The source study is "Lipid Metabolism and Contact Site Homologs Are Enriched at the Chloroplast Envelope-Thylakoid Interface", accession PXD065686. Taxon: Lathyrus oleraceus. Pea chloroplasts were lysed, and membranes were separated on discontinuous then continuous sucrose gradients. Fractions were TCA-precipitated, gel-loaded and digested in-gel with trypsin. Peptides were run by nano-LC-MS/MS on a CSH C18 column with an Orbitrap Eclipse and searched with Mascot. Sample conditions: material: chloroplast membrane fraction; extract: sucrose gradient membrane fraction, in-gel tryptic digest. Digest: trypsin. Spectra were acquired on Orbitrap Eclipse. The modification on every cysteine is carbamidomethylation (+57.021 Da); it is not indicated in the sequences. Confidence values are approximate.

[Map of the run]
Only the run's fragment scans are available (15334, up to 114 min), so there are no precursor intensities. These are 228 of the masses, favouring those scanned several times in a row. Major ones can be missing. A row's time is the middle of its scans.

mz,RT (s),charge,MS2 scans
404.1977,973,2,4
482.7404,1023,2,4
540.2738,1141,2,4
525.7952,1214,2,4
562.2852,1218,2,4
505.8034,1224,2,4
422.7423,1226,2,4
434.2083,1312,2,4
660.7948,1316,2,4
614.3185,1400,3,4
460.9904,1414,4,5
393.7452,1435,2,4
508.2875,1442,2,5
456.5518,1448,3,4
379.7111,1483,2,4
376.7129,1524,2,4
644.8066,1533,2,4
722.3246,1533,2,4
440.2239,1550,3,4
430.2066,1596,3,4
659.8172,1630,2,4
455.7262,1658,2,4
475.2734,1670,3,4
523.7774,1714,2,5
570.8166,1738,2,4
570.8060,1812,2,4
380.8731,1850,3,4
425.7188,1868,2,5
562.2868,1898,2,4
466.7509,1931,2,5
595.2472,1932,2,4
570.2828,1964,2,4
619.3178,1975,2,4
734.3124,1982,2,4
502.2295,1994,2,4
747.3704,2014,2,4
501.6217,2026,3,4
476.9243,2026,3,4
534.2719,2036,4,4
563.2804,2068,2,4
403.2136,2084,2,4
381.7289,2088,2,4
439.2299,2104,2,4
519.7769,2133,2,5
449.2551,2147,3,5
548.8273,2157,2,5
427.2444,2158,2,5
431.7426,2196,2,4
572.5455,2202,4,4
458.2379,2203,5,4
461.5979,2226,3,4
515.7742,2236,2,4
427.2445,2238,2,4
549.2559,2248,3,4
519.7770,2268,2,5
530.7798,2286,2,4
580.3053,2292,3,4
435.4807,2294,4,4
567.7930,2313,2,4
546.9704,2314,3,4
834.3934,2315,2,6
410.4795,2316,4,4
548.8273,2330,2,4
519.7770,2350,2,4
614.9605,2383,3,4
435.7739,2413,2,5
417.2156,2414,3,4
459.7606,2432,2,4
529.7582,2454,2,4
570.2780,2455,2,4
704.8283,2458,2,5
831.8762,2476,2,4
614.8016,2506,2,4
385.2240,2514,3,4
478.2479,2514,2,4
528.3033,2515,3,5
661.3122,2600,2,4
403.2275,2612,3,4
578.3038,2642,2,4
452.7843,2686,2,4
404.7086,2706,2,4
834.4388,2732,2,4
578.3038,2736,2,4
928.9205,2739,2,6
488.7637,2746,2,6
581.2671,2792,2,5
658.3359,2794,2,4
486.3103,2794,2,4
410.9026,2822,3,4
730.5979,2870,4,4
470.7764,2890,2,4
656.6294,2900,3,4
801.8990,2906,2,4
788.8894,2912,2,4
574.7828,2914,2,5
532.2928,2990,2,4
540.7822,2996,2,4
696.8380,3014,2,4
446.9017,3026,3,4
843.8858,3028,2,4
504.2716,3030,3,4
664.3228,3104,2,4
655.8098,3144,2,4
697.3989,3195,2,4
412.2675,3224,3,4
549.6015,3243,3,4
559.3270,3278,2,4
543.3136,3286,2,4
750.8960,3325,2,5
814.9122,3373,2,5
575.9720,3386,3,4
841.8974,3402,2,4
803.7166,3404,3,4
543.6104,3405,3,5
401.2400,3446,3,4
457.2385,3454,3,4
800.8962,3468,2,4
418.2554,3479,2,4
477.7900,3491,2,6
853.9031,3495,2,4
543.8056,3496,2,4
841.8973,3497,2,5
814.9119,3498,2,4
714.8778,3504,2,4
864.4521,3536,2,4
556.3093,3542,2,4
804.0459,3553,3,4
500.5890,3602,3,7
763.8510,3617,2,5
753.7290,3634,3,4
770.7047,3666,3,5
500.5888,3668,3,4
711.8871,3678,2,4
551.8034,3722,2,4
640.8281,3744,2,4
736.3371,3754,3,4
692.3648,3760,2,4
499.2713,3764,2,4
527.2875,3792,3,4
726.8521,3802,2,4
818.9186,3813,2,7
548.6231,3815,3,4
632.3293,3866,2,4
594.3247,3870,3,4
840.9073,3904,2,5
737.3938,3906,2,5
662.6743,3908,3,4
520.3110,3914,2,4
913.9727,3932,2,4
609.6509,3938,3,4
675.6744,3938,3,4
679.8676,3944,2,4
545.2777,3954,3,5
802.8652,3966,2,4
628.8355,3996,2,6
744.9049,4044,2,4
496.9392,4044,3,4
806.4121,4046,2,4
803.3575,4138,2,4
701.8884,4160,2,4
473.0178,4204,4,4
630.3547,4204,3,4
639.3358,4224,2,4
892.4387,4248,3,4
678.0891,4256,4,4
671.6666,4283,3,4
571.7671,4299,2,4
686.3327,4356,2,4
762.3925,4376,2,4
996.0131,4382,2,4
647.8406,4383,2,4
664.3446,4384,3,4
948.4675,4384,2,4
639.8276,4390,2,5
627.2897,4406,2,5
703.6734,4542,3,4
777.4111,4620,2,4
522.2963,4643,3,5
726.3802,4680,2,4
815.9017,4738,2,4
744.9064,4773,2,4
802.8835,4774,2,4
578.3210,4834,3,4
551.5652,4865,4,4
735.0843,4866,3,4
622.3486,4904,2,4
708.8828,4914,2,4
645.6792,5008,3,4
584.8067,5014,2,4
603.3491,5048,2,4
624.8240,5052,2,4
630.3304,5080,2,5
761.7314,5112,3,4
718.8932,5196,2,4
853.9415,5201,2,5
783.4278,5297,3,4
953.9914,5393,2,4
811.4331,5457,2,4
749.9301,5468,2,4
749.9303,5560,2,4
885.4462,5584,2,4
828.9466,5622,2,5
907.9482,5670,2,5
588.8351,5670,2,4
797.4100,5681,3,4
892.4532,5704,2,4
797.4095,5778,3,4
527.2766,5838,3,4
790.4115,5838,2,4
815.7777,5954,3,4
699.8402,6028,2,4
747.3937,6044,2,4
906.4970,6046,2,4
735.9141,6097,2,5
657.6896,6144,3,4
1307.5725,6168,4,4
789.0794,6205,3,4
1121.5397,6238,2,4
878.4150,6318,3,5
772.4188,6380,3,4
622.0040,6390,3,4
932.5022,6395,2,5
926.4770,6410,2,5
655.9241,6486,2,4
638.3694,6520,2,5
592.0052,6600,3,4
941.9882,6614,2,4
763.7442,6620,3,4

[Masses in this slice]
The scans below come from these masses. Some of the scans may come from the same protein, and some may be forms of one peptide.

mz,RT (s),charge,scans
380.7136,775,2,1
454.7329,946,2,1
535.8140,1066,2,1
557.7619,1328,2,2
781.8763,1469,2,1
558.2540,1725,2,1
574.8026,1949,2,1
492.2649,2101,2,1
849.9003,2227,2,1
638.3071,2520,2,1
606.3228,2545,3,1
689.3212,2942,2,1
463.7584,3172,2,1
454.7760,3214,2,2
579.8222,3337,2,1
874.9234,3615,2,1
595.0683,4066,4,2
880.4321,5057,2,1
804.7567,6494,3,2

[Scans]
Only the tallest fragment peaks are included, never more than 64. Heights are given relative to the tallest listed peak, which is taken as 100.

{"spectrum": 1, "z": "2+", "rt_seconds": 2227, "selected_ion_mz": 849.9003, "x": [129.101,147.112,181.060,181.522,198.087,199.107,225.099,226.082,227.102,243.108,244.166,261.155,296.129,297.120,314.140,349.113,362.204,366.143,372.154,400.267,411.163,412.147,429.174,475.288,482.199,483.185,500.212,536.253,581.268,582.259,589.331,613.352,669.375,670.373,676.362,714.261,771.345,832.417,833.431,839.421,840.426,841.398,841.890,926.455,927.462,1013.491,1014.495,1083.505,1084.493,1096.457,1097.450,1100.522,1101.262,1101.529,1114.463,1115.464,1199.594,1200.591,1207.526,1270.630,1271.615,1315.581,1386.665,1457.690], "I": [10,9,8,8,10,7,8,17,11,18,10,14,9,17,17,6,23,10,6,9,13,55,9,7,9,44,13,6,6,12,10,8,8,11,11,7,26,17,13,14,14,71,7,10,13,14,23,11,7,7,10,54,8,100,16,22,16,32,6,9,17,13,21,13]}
Labelled peaks: 147.112 = y1, 261.155 = y2, 362.204 = y3, 475.288 = y4, 589.331 = y5, 676.362 = y6, 839.421 = y7, 926.455 = y8, 1013.491 = y9, 1100.522 = y10, 1199.594 = y11, 1270.630 = y12, 243.108 = b2, 429.174 = b4, 500.212 = b5, 129.101 = y1-H2O, 1083.505 = y10-NH3, 225.099 = b2-H2O, 226.082 = b2-NH3, 297.120 = b3-NH3, 411.163 = b4-H2O, 412.147 = b4-NH3, 482.199 = b5-H2O, 483.185 = b5-NH3, 581.268 = b6-H2O, 582.259 = b6-NH3, 372.154 = internal-NADA, 840.426 = y7+i
Interpretation: QNADAVSSSYSNITNK [0.99]
Protein: adenylate kinase (KIW84_010529, A0A9D5BE43)

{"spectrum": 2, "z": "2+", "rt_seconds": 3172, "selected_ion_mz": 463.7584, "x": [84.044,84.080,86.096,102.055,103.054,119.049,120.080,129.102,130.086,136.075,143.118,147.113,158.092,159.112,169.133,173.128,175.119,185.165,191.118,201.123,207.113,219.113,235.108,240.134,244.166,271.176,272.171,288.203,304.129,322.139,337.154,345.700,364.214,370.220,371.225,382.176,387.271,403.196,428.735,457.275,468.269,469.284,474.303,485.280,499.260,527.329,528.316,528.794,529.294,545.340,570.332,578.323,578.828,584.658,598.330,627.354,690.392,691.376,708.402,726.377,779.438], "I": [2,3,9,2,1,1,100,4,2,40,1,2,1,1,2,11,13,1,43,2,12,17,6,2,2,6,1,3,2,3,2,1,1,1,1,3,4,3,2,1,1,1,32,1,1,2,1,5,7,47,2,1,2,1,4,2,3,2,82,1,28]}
Labelled peaks: 175.119 = y1, 288.203 = y2, 387.271 = y3, 474.303 = y4, 545.340 = y5, 708.402 = y6, 779.438 = y7, 219.113 = b2, 382.176 = b3, 158.092 = y1-NH3, 271.176 = y2-NH3, 457.275 = y4-NH3, 527.329 = y5-H2O, 528.316 = y5-NH3, 690.392 = y6-H2O, 691.376 = y6-NH3, 345.700 = y6-H2O²⁺, 191.118 = a2, 207.113 = internal-AY-CO, 235.108 = internal-AY, 304.129 = internal-YAS-H2O, 322.139 = internal-YAS, 371.225 = internal-ASVI, 86.096 = immonium L/I, 120.080 = immonium F, 136.075 = immonium Y
Interpretation: FAYASVIR [0.99]
Protein: quinol--cytochrome-c reductase (KIW84_033120, A0A9D4XW23)

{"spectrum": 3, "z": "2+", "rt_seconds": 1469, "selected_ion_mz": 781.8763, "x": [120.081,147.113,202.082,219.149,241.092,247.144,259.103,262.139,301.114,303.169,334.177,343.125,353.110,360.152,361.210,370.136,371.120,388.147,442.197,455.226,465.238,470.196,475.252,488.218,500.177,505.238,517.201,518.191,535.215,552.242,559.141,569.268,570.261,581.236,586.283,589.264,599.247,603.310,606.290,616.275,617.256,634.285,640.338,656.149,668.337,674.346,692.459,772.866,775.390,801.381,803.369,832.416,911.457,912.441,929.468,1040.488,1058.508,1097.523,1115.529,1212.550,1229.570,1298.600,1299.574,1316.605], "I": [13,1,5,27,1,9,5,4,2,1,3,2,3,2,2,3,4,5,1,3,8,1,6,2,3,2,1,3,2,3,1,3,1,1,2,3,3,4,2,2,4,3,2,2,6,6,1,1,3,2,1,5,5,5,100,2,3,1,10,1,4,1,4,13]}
Labelled peaks: 147.113 = y1, 262.139 = y2, 361.210 = y3, 475.252 = y4, 603.310 = y5, 674.346 = y6, 775.390 = y7, 832.416 = y8, 929.468 = y9, 465.238 = y9²⁺, 1058.508 = y10, 1115.529 = y11, 1229.570 = y12, 1316.605 = y13, 247.144 = b2, 334.177 = b3, 505.238 = b5, 634.285 = b6, 586.283 = y5-NH3, 911.457 = y9-H2O, 912.441 = y9-NH3, 1097.523 = y11-H2O, 1212.550 = y12-NH3, 606.290 = y12-H2O²⁺, 1298.600 = y13-H2O, 1299.574 = y13-NH3, 488.218 = b5-NH3, 616.275 = b6-H2O, 617.256 = b6-NH3, 219.149 = a2, 772.866 = parent-H2O²⁺, 202.082 = internal-SN, 241.092 = internal-SNG-H2O, 259.103 = internal-SNG, 301.114 = internal-NGE, 388.147 = internal-SNGE, 455.226 = internal-PGTAQ, 569.268 = internal-PGTAQN, 120.081 = immonium F
Interpretation: FVSNGEPGTAQNVDK [0.99]
Protein: Peroxisomal biogenesis factor (KIW84_033723, A0A9D4XWM4)

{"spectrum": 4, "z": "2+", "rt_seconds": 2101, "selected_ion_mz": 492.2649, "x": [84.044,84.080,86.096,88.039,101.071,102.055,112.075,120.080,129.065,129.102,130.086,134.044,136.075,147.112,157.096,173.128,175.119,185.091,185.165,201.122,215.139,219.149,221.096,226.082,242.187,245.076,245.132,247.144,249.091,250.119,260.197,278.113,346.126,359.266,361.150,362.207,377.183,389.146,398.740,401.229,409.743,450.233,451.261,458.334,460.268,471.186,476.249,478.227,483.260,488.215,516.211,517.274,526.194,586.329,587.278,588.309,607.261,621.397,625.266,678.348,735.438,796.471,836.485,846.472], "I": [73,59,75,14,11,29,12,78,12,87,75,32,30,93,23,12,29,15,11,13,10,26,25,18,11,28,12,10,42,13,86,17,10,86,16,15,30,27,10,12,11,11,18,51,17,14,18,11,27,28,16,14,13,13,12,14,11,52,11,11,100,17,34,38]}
Labelled peaks: 147.112 = y1, 260.197 = y2, 359.266 = y3, 458.334 = y4, 621.397 = y5, 735.438 = y6, 836.485 = y7, 249.091 = b2, 526.194 = b4, 625.266 = b5, 129.102 = y1-H2O, 130.086 = y1-NH3, 242.187 = y2-H2O, 409.743 = y7-H2O²⁺, 185.091 = b2-CH4SO, 607.261 = b5-H2O, 221.096 = a2, 460.268 = parent-CH4SO²⁺, 483.260 = parent-H2O²⁺, 250.119 = internal-NY-CO, 278.113 = internal-NY, 362.207 = internal-YVV, 377.183 = internal-NYV, 476.249 = internal-NYVV, 478.227 = internal-TNYV, 84.080 = immonium K-NH3, 86.096 = immonium L/I, 136.075 = immonium Y
Interpretation: M(ox)TNYVVLK [0.99]
Protein: DUF155 domain-containing protein (KIW84_062478, A0A9D4W5Z6)

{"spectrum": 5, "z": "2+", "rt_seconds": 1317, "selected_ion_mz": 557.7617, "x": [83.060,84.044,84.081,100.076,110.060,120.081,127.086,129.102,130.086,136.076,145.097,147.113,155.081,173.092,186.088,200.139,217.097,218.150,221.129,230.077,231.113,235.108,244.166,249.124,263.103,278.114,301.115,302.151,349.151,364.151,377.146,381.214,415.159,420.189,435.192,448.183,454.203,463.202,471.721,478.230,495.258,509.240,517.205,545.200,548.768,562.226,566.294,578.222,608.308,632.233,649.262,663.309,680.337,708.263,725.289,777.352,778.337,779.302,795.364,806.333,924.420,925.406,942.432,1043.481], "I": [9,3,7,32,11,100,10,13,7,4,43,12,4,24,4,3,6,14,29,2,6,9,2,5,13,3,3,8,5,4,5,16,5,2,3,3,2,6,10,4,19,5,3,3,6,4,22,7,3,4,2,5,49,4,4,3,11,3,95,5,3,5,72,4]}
Labelled peaks: 147.113 = y1, 218.150 = y2, 381.214 = y3, 495.258 = y4, 566.294 = y5, 680.337 = y6, 795.364 = y7, 942.432 = y8, 471.721 = y8²⁺, 1043.481 = y9, 173.092 = b2, 435.192 = b4, 129.102 = y1-H2O, 130.086 = y1-NH3, 200.139 = y2-H2O, 478.230 = y4-NH3, 663.309 = y6-NH3, 777.352 = y7-H2O, 778.337 = y7-NH3, 924.420 = y8-H2O, 925.406 = y8-NH3, 463.202 = y8-NH3²⁺, 155.081 = b2-H2O, 302.151 = b3-H2O, 145.097 = a2, 186.088 = internal-NA, 221.129 = internal-TF-CO, 230.077 = internal-DN, 231.113 = internal-TF-H2O, 235.108 = internal-YA, 249.124 = internal-TF, 263.103 = internal-FD, 278.114 = internal-NY, 301.115 = internal-DNA, 349.151 = internal-ANY, 364.151 = internal-TFD, 377.146 = internal-FDN, 415.159 = internal-DNAN, 420.189 = internal-ANYA, 448.183 = internal-FDNA, 84.081 = immonium K-NH3, 120.081 = immonium F, 136.076 = immonium Y
Interpretation: ATFDNANYAK [0.99]
Protein: Sedoheptulose-1,7-bisphosphatase, chloroplastic (KIW84_053711, A0A9D4WVP7)

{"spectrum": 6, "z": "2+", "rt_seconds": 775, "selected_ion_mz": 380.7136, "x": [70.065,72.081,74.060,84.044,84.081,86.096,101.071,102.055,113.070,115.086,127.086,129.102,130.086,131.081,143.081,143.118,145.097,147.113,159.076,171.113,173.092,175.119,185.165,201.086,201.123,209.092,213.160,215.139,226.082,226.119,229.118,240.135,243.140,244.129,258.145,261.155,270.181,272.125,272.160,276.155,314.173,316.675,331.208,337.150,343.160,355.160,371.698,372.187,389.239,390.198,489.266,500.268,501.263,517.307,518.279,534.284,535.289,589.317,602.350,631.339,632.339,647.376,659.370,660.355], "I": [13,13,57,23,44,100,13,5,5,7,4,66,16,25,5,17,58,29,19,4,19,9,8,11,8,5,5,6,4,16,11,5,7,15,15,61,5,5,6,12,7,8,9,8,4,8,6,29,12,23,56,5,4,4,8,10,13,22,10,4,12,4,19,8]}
Labelled peaks: 147.113 = y1, 261.155 = y2, 390.198 = y3, 489.266 = y4, 602.350 = y5, 659.370 = y6, 159.076 = b2, 272.160 = b3, 500.268 = b5, 129.102 = y1-H2O, 130.086 = y1-NH3, 244.129 = y2-NH3, 372.187 = y3-H2O, 74.060 = a1, 131.081 = a2, 143.118 = internal-GI-CO, 171.113 = internal-GI, 185.165 = internal-IV-CO, 201.123 = internal-VE-CO, 213.160 = internal-IV, 229.118 = internal-VE, 270.181 = internal-GIV, 343.160 = internal-VEN, 72.081 = immonium V, 84.044 = immonium E-H2O, 84.081 = immonium K-NH3, 86.096 = immonium L/I, 102.055 = immonium E
Interpretation: TGIVENK [0.99]
Protein: Peroxisomal biogenesis factor (KIW84_033723, A0A9D4XWM4)
Probably mixed in: TAAELEK (2+), giving 173.092 = b2, 276.155 = y2, 389.239 = y3, 518.279 = y4, 589.317 = y5, 660.355 = y6

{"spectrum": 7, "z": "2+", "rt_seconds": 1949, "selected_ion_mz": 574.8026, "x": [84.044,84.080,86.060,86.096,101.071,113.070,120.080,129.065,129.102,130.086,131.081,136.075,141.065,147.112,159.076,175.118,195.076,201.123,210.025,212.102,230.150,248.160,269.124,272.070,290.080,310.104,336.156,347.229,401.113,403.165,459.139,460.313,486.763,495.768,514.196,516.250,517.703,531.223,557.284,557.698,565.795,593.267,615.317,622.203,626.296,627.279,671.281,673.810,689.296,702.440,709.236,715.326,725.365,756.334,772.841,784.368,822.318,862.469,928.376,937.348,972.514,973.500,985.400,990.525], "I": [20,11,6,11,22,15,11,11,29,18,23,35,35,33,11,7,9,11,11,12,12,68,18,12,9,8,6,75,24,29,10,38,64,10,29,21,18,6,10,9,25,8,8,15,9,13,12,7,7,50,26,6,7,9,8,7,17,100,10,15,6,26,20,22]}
Labelled peaks: 147.112 = y1, 248.160 = y2, 347.229 = y3, 460.313 = y4, 702.440 = y6, 862.469 = y7, 990.525 = y8, 495.768 = y8²⁺, 159.076 = b2, 689.296 = b6, 129.102 = y1-H2O, 130.086 = y1-NH3, 230.150 = y2-H2O, 972.514 = y8-H2O, 973.500 = y8-NH3, 486.763 = y8-H2O²⁺, 141.065 = b2-H2O, 269.124 = b3-H2O, 671.281 = b6-H2O, 784.368 = b7-H2O, 131.081 = a2, 565.795 = parent-H2O²⁺, 201.123 = internal-VT, 272.070 = internal-CE-H2O, 290.080 = internal-CE, 403.165 = internal-CEL, 516.250 = internal-CELI, 531.223 = internal-QCEL, 84.044 = immonium E-H2O, 84.080 = immonium K-NH3, 86.096 = immonium L/I, 101.071 = immonium Q
Interpretation: GTQCELIVTK [0.99]
Protein: adenylate kinase (KIW84_010529, A0A9D5BE43)

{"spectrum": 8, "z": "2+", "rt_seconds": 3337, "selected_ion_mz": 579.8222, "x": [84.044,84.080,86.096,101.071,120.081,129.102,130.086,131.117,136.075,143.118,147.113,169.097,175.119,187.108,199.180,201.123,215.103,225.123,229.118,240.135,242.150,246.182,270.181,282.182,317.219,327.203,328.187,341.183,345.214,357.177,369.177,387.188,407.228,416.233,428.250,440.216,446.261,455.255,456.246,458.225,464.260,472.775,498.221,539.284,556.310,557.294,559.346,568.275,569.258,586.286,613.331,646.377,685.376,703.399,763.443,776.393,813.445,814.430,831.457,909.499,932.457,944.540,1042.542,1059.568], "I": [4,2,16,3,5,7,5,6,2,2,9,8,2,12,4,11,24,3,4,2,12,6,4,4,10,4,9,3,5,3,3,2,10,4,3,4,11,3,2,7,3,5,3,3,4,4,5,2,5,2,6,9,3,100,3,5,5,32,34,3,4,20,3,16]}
Labelled peaks: 147.113 = y1, 246.182 = y2, 317.219 = y3, 446.261 = y4, 559.346 = y5, 646.377 = y6, 703.399 = y7, 831.457 = y8, 416.233 = y8²⁺, 944.540 = y9, 472.775 = y9²⁺, 1059.568 = y10, 215.103 = b2, 328.187 = b3, 456.246 = b4, 129.102 = y1-H2O, 130.086 = y1-NH3, 428.250 = y4-H2O, 813.445 = y8-H2O, 814.430 = y8-NH3, 407.228 = y8-H2O²⁺, 464.260 = y9-NH3²⁺, 1042.542 = y10-NH3, 187.108 = a2, 201.123 = internal-SI, 229.118 = internal-DL, 242.150 = internal-LQ, 357.177 = internal-DLQ, 387.188 = internal-GSIE, 84.044 = immonium E-H2O, 84.080 = immonium K-NH3, 86.096 = immonium L/I, 101.071 = immonium Q
Interpretation: VDLQGSIEAVK [0.99]
Protein: Translation initiation factor IF-2, chloroplastic (KIW84_010146, A0A9D4YJ53)

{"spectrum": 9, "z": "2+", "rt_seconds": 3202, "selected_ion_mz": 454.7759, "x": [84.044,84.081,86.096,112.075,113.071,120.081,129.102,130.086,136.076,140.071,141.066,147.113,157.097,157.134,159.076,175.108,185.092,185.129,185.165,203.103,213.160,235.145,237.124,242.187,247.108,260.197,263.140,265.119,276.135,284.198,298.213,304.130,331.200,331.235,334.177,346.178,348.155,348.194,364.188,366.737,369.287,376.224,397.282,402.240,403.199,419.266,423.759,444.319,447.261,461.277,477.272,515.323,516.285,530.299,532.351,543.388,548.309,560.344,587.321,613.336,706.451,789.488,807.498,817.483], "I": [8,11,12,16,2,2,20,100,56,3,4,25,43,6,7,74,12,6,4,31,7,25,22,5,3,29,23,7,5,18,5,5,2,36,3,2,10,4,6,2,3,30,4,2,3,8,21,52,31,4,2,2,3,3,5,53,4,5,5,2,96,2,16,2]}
Labelled peaks: 147.113 = y1, 260.197 = y2, 331.235 = y3, 444.319 = y4, 543.388 = y5, 706.451 = y6, 807.498 = y7, 203.103 = b2, 129.102 = y1-H2O, 130.086 = y1-NH3, 242.187 = y2-H2O, 789.488 = y7-H2O, 185.092 = b2-H2O, 348.155 = b3-H2O, 175.108 = a2, 157.134 = internal-LA-CO, 185.129 = internal-LA, 185.165 = internal-VL-CO, 213.160 = internal-VL, 235.145 = internal-YV-CO, 237.124 = internal-TY-CO, 247.108 = internal-TY-H2O, 263.140 = internal-YV, 265.119 = internal-TY, 284.198 = internal-VLA, 298.213 = internal-LAL, 346.178 = internal-TYV-H2O, 364.188 = internal-TYV, 376.224 = internal-YVL, 397.282 = internal-VLAL, 447.261 = internal-YVLA, 477.272 = internal-TYVL, 84.081 = immonium K-NH3, 86.096 = immonium L/I, 136.076 = immonium Y
Interpretation: TTYVLALK [0.99]
Protein: Sedoheptulose-1,7-bisphosphatase, chloroplastic (KIW84_053711, A0A9D4WVP7)

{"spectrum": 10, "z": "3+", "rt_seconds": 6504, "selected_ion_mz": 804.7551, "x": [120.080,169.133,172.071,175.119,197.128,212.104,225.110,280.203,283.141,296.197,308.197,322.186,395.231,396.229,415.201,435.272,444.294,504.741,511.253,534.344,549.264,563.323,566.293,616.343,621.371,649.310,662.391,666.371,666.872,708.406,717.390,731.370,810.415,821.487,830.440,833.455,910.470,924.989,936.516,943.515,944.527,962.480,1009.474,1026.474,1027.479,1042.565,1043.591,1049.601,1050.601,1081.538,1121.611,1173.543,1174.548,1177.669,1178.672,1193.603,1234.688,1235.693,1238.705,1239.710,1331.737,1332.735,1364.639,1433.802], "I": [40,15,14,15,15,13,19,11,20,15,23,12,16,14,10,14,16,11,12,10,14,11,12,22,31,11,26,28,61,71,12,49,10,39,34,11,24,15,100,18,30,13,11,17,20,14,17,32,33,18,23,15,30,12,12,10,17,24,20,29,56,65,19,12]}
Labelled peaks: 175.119 = y1, 322.186 = y2, 435.272 = y3, 534.344 = y4, 621.371 = y5, 708.406 = y6, 821.487 = y7, 936.516 = y8, 1049.601 = y9, 1177.669 = y11, 1234.688 = y12, 1331.737 = y13, 666.371 = y13²⁺, 172.071 = b2, 566.293 = b6, 833.455 = b9, 1081.538 = b11, 549.264 = b6-NH3, 962.480 = b10-H2O, 212.104 = internal-PGG, 283.141 = internal-PGGA, 308.197 = internal-PPI, 395.231 = internal-PPIS, 415.201 = internal-PAVM(ox), 511.253 = internal-PGGAID, 563.323 = internal-PPISPA, 120.080 = immonium F, 1050.601 = y9+i, 1178.672 = y11+i, 1235.693 = y12+i, 1332.735 = y13+i
Interpretation: GNPPISPAVM(ox)TPGGAIDLSSVLFR [0.99]
Protein: ATP-dependent Clp protease proteolytic subunit (KIW84_074315, A0A9D4VTQ9)

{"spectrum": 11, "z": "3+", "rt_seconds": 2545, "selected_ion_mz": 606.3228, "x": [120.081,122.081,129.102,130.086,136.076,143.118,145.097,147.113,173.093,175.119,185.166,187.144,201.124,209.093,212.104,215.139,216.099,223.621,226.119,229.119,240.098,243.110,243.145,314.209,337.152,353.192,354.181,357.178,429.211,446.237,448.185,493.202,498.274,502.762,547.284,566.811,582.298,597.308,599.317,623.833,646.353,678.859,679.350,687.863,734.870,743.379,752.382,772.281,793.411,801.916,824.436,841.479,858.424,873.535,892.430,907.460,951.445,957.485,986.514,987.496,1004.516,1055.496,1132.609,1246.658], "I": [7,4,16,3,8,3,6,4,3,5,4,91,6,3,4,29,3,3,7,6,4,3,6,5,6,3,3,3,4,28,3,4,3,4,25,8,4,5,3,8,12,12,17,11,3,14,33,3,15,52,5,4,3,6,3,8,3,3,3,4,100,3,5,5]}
Labelled peaks: 175.119 = y1, 446.237 = y4, 223.621 = y4²⁺, 547.284 = y5, 646.353 = y6, 907.460 = y8, 1004.516 = y9, 502.762 = y9²⁺, 1132.609 = y10, 566.811 = y10²⁺, 1246.658 = y11, 623.833 = y11²⁺, 687.863 = y12²⁺, 752.382 = y13²⁺, 801.916 = y14²⁺, 215.139 = b2, 314.209 = b3, 429.211 = y4-NH3, 986.514 = y9-H2O, 987.496 = y9-NH3, 678.859 = y12-H2O²⁺, 679.350 = y12-NH3²⁺, 743.379 = y13-H2O²⁺, 187.144 = a2, 201.124 = internal-VT, 212.104 = internal-PN, 229.119 = internal-VE, 243.110 = internal-QN, 243.145 = internal-NK, 357.178 = internal-VEQ, 120.081 = immonium F
Interpretation: TLVEQNKPNFVTPSSR [0.99]
Protein: DUF155 domain-containing protein (KIW84_062478, A0A9D4W5Z6)

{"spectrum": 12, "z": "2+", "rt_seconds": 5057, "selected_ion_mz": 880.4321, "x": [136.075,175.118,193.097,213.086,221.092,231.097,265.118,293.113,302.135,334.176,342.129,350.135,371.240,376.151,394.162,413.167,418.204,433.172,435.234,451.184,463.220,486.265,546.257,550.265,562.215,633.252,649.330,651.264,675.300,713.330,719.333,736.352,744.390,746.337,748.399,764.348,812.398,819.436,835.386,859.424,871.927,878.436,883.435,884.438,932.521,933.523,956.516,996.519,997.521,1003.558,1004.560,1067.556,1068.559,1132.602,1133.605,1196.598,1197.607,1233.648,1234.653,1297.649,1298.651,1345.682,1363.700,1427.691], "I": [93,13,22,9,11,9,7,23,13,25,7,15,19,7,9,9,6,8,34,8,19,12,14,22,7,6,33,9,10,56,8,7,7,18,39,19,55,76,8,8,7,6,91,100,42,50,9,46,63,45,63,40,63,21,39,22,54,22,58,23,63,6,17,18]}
Labelled peaks: 175.118 = y1, 435.234 = y3, 550.265 = y4, 713.330 = y5, 812.398 = y6, 883.435 = y7, 996.519 = y8, 1067.556 = y9, 1196.598 = y10, 1297.649 = y11, 649.330 = y11²⁺, 334.176 = b3, 463.220 = b4, 764.348 = b7, 371.240 = y3-CH4SO, 486.265 = y4-CH4SO, 748.399 = y6-CH4SO, 819.436 = y7-CH4SO, 932.521 = y8-CH4SO, 1003.558 = y9-CH4SO, 1132.602 = y10-CH4SO, 1233.648 = y11-CH4SO, 546.257 = b5-H2O, 675.300 = b6-H2O, 746.337 = b7-H2O, 859.424 = b8-H2O, 736.352 = a7, 871.927 = parent-NH3²⁺, 302.135 = internal-TEA, 350.135 = internal-GYE, 376.151 = internal-DLM(ox), 394.162 = internal-YET, 451.184 = internal-GYET, 136.075 = immonium Y, 884.438 = y7+i
Interpretation: LGYETEALAVYDLM(ox)R [0.99]
Protein: ATP-dependent Clp protease proteolytic subunit (KIW84_042322, A0A9D4XE19)

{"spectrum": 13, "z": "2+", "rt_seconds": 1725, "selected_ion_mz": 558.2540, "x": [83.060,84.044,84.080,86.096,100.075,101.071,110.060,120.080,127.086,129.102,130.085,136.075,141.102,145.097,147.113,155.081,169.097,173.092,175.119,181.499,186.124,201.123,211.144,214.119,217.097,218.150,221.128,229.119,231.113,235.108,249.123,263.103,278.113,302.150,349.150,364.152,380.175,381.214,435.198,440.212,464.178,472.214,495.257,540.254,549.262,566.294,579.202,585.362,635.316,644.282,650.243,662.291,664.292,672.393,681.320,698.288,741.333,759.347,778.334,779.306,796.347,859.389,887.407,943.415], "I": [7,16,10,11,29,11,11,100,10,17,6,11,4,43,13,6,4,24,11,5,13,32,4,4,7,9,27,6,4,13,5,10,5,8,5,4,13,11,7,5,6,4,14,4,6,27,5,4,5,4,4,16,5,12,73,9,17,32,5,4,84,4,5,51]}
Relative to scan 5, this peptide measures about 0.98 Da heavier. Shared peaks include scan 5's b2, y1, y2, y3, y4 and y5. Shifted by that mass, divided by the ion's charge: scan 5's y6 to 681.320, y7 to 796.347, y8 to 943.415, y8²⁺ to 472.214.
Labelled peaks: 147.113 = y1, 218.150 = y2, 381.214 = y3, 495.257 = y4, 566.294 = y5, 681.320 = y6, 796.347 = y7, 943.415 = y8, 472.214 = y8²⁺, 173.092 = b2, 129.102 = y1-H2O, 130.085 = y1-NH3, 201.123 = y2-NH3, 549.262 = y5-NH3, 664.292 = y6-NH3, 778.334 = y7-H2O, 155.081 = b2-H2O, 302.150 = b3-H2O, 145.097 = a2, 221.128 = internal-TF-CO, 231.113 = internal-TF-H2O, 235.108 = internal-YA, 249.123 = internal-TF, 263.103 = internal-FD, 278.113 = internal-NY, 349.150 = internal-ANY, 364.152 = internal-TFD, 464.178 = internal-N(deam)ANY, 84.080 = immonium K-NH3, 120.080 = immonium F, 136.075 = immonium Y
Interpretation: ATFDN(deam)ANYAK [0.99]
Protein: Sedoheptulose-1,7-bisphosphatase, chloroplastic (KIW84_053711, A0A9D4WVP7)

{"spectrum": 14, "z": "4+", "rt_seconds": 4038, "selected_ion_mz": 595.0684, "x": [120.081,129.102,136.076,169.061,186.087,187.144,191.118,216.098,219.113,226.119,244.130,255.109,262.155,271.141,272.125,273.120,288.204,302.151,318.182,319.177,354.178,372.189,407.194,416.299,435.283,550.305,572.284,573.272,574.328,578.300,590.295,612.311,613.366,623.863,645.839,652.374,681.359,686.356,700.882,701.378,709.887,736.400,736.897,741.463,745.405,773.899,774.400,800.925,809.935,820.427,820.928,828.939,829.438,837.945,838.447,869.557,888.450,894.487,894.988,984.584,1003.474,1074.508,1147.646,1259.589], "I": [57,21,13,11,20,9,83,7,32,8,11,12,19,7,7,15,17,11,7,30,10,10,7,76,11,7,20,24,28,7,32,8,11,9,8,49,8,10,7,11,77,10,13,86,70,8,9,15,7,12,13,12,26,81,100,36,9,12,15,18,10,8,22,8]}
Labelled peaks: 416.299 = y3, 741.463 = y6, 869.557 = y7, 435.283 = y7²⁺, 984.584 = y8, 1147.646 = y9, 574.328 = y9²⁺, 623.863 = y10²⁺, 652.374 = y11²⁺, 709.887 = y12²⁺, 745.405 = y13²⁺, 837.945 = y15²⁺, 894.487 = y16²⁺, 219.113 = b2, 318.182 = b3, 590.295 = b6, 129.102 = y1-H2O, 700.882 = y12-H2O²⁺, 701.378 = y12-NH3²⁺, 736.400 = y13-H2O²⁺, 736.897 = y13-NH3²⁺, 800.925 = y14-NH3²⁺, 828.939 = y15-H2O²⁺, 829.438 = y15-NH3²⁺, 572.284 = b6-H2O, 573.272 = b6-NH3, 686.356 = b7-NH3, 191.118 = a2, 186.087 = internal-GQ, 216.098 = internal-NT, 244.130 = internal-DK, 255.109 = internal-GNT-H2O, 271.141 = internal-VGN, 272.125 = internal-N(deam)GV, 273.120 = internal-GNT, 372.189 = internal-VGNT, 407.194 = internal-YDK, 120.081 = immonium F, 136.076 = immonium Y, 838.447 = y15²⁺+i, 894.988 = y16²⁺+i
Interpretation: AFVGNTIGQAN(deam)GVYDKPLDLRK [0.99]
Protein: Thylakoid lumenal 17.4 kDa protein (KIW84_052352, A0A9D4WPU8)

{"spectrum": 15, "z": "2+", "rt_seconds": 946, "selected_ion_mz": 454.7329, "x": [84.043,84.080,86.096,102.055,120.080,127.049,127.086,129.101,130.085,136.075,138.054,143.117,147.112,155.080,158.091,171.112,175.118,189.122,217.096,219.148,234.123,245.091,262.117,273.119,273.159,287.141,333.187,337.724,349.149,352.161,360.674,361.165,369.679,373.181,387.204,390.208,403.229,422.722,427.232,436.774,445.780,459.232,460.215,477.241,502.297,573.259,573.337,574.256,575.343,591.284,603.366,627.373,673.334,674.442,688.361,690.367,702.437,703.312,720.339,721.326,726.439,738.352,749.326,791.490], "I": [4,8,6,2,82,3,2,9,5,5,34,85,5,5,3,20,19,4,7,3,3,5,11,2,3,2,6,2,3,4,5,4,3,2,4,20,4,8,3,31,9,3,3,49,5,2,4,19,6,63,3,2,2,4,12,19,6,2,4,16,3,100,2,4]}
Labelled peaks: 175.118 = y1, 333.187 = y3, 390.208 = y4, 477.241 = y5, 591.284 = y6, 738.352 = y7, 369.679 = y7²⁺, 171.112 = b2, 158.091 = y1-NH3, 373.181 = y4-NH3, 459.232 = y5-H2O, 460.215 = y5-NH3, 574.256 = y6-NH3, 287.141 = y6-H2O²⁺, 720.339 = y7-H2O, 721.326 = y7-NH3, 360.674 = y7-H2O²⁺, 361.165 = y7-NH3²⁺, 143.117 = a2, 234.123 = internal-FN-CO, 262.117 = internal-FN, 349.149 = internal-FNS, 120.080 = immonium F
Interpretation: AVFNSGSAR [0.99]
Protein: Translation initiation factor IF-2, chloroplastic (KIW84_010146, A0A9D4YJ53)

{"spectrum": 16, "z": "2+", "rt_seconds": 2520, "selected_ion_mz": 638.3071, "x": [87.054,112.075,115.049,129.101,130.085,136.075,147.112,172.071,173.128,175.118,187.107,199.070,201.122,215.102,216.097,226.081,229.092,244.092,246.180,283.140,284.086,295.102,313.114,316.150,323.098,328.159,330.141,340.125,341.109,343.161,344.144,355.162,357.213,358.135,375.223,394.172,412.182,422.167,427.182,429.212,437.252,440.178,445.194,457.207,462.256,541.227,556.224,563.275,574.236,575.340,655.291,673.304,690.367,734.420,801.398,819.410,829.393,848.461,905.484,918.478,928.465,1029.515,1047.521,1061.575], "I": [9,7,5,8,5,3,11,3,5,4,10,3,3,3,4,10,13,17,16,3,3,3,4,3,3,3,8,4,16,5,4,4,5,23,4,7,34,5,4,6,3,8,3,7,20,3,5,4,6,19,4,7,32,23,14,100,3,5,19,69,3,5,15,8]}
Labelled peaks: 147.112 = y1, 246.180 = y2, 375.223 = y3, 462.256 = y4, 575.340 = y5, 690.367 = y6, 819.410 = y7, 918.478 = y8, 1047.521 = y9, 115.049 = b2, 229.092 = b3, 358.135 = b4, 457.207 = b5, 129.101 = y1-H2O, 130.085 = y1-NH3, 357.213 = y3-H2O, 801.398 = y7-H2O, 1029.515 = y9-H2O, 340.125 = b4-H2O, 341.109 = b4-NH3, 440.178 = b5-NH3, 87.054 = a2, 330.141 = a4, 429.212 = a5, 172.071 = internal-GN, 173.128 = internal-LS-CO, 201.122 = internal-LS, 216.097 = internal-NE-CO, 226.081 = internal-NE-H2O, 244.092 = internal-NE, 316.150 = internal-DLS, 343.161 = internal-NEV, 344.144 = internal-VED, 445.194 = internal-EDLS
Interpretation: GGNEVEDLSEVK [0.99]
Protein: Embryo defective 1703 (KIW84_045466, A0A9D4XNW4)

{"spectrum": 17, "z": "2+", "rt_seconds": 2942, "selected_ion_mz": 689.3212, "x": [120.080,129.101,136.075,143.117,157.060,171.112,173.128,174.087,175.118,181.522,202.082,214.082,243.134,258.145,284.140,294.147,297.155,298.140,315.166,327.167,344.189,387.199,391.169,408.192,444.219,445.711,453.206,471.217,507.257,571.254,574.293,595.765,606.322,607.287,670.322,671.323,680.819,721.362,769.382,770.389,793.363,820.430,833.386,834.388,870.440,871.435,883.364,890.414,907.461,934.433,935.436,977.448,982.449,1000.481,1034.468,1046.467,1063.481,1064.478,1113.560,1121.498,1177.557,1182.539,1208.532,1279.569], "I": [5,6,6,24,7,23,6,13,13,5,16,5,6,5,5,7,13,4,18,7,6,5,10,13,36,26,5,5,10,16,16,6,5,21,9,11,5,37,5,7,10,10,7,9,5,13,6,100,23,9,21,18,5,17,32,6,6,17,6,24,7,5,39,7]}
Labelled peaks: 294.147 = y2, 408.192 = y3, 571.254 = y4, 670.322 = y5, 833.386 = y6, 934.433 = y7, 1063.481 = y8, 202.082 = b2, 315.166 = b3, 129.101 = y1-H2O, 391.169 = y3-NH3, 507.257 = y4-CH4SO, 606.322 = y5-CH4SO, 769.382 = y6-CH4SO, 870.440 = y7-CH4SO, 297.155 = b3-H2O, 298.140 = b3-NH3, 174.087 = a2, 136.075 = immonium Y
Interpretation: NSLETYVYNM(ox)K [0.99]
Protein: Luminal-binding protein 4 (KIW84_070671, A0A9D4ZUR5)
Probably mixed in: VASSGSPWYGPDR (2+), giving 171.112 = b2, 175.118 = y1, 258.145 = b3, 387.199 = y3, 444.219 = y4, 607.287 = y5, 793.363 = y6, 890.414 = y7, 977.448 = y8, 1034.468 = y9, 1121.498 = y10, 1208.532 = y11, 1279.569 = y12

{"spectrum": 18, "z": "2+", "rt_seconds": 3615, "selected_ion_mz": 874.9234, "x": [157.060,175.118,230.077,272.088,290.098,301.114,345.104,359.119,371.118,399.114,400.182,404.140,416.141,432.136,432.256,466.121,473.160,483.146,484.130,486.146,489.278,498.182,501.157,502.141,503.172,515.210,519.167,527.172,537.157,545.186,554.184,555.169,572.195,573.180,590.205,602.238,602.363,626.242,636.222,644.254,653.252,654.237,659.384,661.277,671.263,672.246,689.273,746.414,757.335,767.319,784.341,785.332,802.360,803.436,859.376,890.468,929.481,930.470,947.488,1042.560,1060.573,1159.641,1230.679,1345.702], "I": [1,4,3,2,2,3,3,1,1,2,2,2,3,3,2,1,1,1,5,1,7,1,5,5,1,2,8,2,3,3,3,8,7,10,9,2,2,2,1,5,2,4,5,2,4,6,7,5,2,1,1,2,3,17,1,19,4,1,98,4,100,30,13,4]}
Labelled peaks: 175.118 = y1, 432.256 = y4, 489.278 = y5, 602.363 = y6, 659.384 = y7, 746.414 = y8, 803.436 = y9, 890.468 = y10, 947.488 = y11, 1060.573 = y12, 1159.641 = y13, 1230.679 = y14, 1345.702 = y15, 290.098 = b3, 404.140 = b4, 519.167 = b5, 590.205 = b6, 689.273 = b7, 802.360 = b8, 859.376 = b9, 929.481 = y11-H2O, 930.470 = y11-NH3, 1042.560 = y12-H2O, 157.060 = b2-H2O, 272.088 = b3-H2O, 501.157 = b5-H2O, 502.141 = b5-NH3, 572.195 = b6-H2O, 573.180 = b6-NH3, 671.263 = b7-H2O, 672.246 = b7-NH3, 784.341 = b8-H2O, 785.332 = b8-NH3, 661.277 = a7, 230.077 = internal-DN, 301.114 = internal-NDA, 345.104 = internal-DND, 400.182 = internal-NDAV, 416.141 = internal-DNDA, 432.136 = internal-SDND
Interpretation: SSDNDAVLGSGSGLGGSLR [0.99]
Protein: Translation initiation factor IF-2, chloroplastic (KIW84_010146, A0A9D4YJ53)

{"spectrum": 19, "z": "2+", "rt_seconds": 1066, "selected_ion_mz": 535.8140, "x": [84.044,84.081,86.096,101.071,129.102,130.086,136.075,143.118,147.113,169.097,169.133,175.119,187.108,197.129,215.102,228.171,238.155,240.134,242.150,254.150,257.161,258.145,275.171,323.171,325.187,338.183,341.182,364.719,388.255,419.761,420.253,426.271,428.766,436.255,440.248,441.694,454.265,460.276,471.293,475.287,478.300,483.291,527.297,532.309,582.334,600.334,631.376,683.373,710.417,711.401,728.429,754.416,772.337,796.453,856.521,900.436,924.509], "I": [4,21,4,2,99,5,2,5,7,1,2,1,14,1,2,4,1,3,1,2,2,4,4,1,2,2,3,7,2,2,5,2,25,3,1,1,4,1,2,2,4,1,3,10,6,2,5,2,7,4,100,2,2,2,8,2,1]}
Labelled peaks: 147.113 = y1, 275.171 = y2, 388.255 = y3, 475.287 = y4, 532.309 = y5, 631.376 = y6, 728.429 = y7, 364.719 = y7²⁺, 856.521 = y8, 428.766 = y8²⁺, 478.300 = y9²⁺, 215.102 = b2, 440.248 = b4, 683.373 = b7, 796.453 = b8, 924.509 = b9, 129.102 = y1-H2O, 130.086 = y1-NH3, 257.161 = y2-H2O, 258.145 = y2-NH3, 710.417 = y7-H2O, 711.401 = y7-NH3, 419.761 = y8-H2O²⁺, 420.253 = y8-NH3²⁺, 325.187 = b3-H2O, 187.108 = a2, 527.297 = parent-NH3²⁺, 169.133 = internal-PV-CO, 197.129 = internal-PV, 228.171 = internal-VK, 242.150 = internal-LQ, 254.150 = internal-PVG, 341.182 = internal-PVGS, 454.265 = internal-PVGSL, 84.044 = immonium Q-NH3, 84.081 = immonium K-NH3, 86.096 = immonium L/I, 101.071 = immonium Q
Interpretation: DVKPVGSLQK [0.99]
Protein: Translation initiation factor IF-2, chloroplastic (KIW84_010146, A0A9D4YJ53)

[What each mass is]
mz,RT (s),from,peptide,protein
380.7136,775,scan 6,TGIVENK,Peroxisomal biogenesis factor (A0A9D4XWM4)
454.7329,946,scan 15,AVFNSGSAR,"Translation initiation factor IF-2, chloroplastic (A0A9D4YJ53)"
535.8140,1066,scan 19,DVKPVGSLQK,"Translation initiation factor IF-2, chloroplastic (A0A9D4YJ53)"
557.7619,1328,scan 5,ATFDNANYAK,"Sedoheptulose-1,7-bisphosphatase, chloroplastic (A0A9D4WVP7)"
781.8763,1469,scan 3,FVSNGEPGTAQNVDK,Peroxisomal biogenesis factor (A0A9D4XWM4)
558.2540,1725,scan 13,ATFDN(deam)ANYAK,"Sedoheptulose-1,7-bisphosphatase, chloroplastic (A0A9D4WVP7)"
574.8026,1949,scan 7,GTQCELIVTK,adenylate kinase (A0A9D5BE43)
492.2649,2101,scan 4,M(ox)TNYVVLK,DUF155 domain-containing protein (A0A9D4W5Z6)
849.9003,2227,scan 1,QNADAVSSSYSNITNK,adenylate kinase (A0A9D5BE43)
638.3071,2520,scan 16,GGNEVEDLSEVK,Embryo defective 1703 (A0A9D4XNW4)
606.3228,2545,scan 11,TLVEQNKPNFVTPSSR,DUF155 domain-containing protein (A0A9D4W5Z6)
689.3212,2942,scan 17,NSLETYVYNM(ox)K,Luminal-binding protein 4 (A0A9D4ZUR5)
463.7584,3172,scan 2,FAYASVIR,quinol--cytochrome-c reductase (A0A9D4XW23)
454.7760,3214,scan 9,TTYVLALK,"Sedoheptulose-1,7-bisphosphatase, chloroplastic (A0A9D4WVP7)"
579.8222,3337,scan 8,VDLQGSIEAVK,"Translation initiation factor IF-2, chloroplastic (A0A9D4YJ53)"
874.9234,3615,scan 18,SSDNDAVLGSGSGLGGSLR,"Translation initiation factor IF-2, chloroplastic (A0A9D4YJ53)"
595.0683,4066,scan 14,AFVGNTIGQAN(deam)GVYDKPLDLRK,Thylakoid lumenal 17.4 kDa protein (A0A9D4WPU8)
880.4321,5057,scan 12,LGYETEALAVYDLM(ox)R,ATP-dependent Clp protease proteolytic subunit (A0A9D4XE19)
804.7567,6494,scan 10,GNPPISPAVM(ox)TPGGAIDLSSVLFR,ATP-dependent Clp protease proteolytic subunit (A0A9D4VTQ9)

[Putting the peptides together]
- Scans 1 and 7: 2 peptides of adenylate kinase (KIW84_010529, A0A9D5BE43). These scans cover residues 89-98 and 245-260 of its 595 residues.
- Scans 3 and 6: 2 peptides of Peroxisomal biogenesis factor (KIW84_033723, A0A9D4XWM4). These scans cover residues 37-51 and 110-116 of its 236 residues.
- Scans 4 and 11: 2 peptides of DUF155 domain-containing protein (KIW84_062478, A0A9D4W5Z6). These scans cover residues 135-158 of its 404 residues.
- Scans 5, 9 and 13: 2 peptides of Sedoheptulose-1,7-bisphosphatase, chloroplastic (KIW84_053711, A0A9D4WVP7). These scans cover residues 216-223 and 261-270 of its 387 residues.
- Scans 8, 15, 18 and 19: 4 peptides of Translation initiation factor IF-2, chloroplastic (KIW84_010146, A0A9D4YJ53). These scans cover residues 106-124, 194-203, 813-823 and 920-928 of its 1022 residues.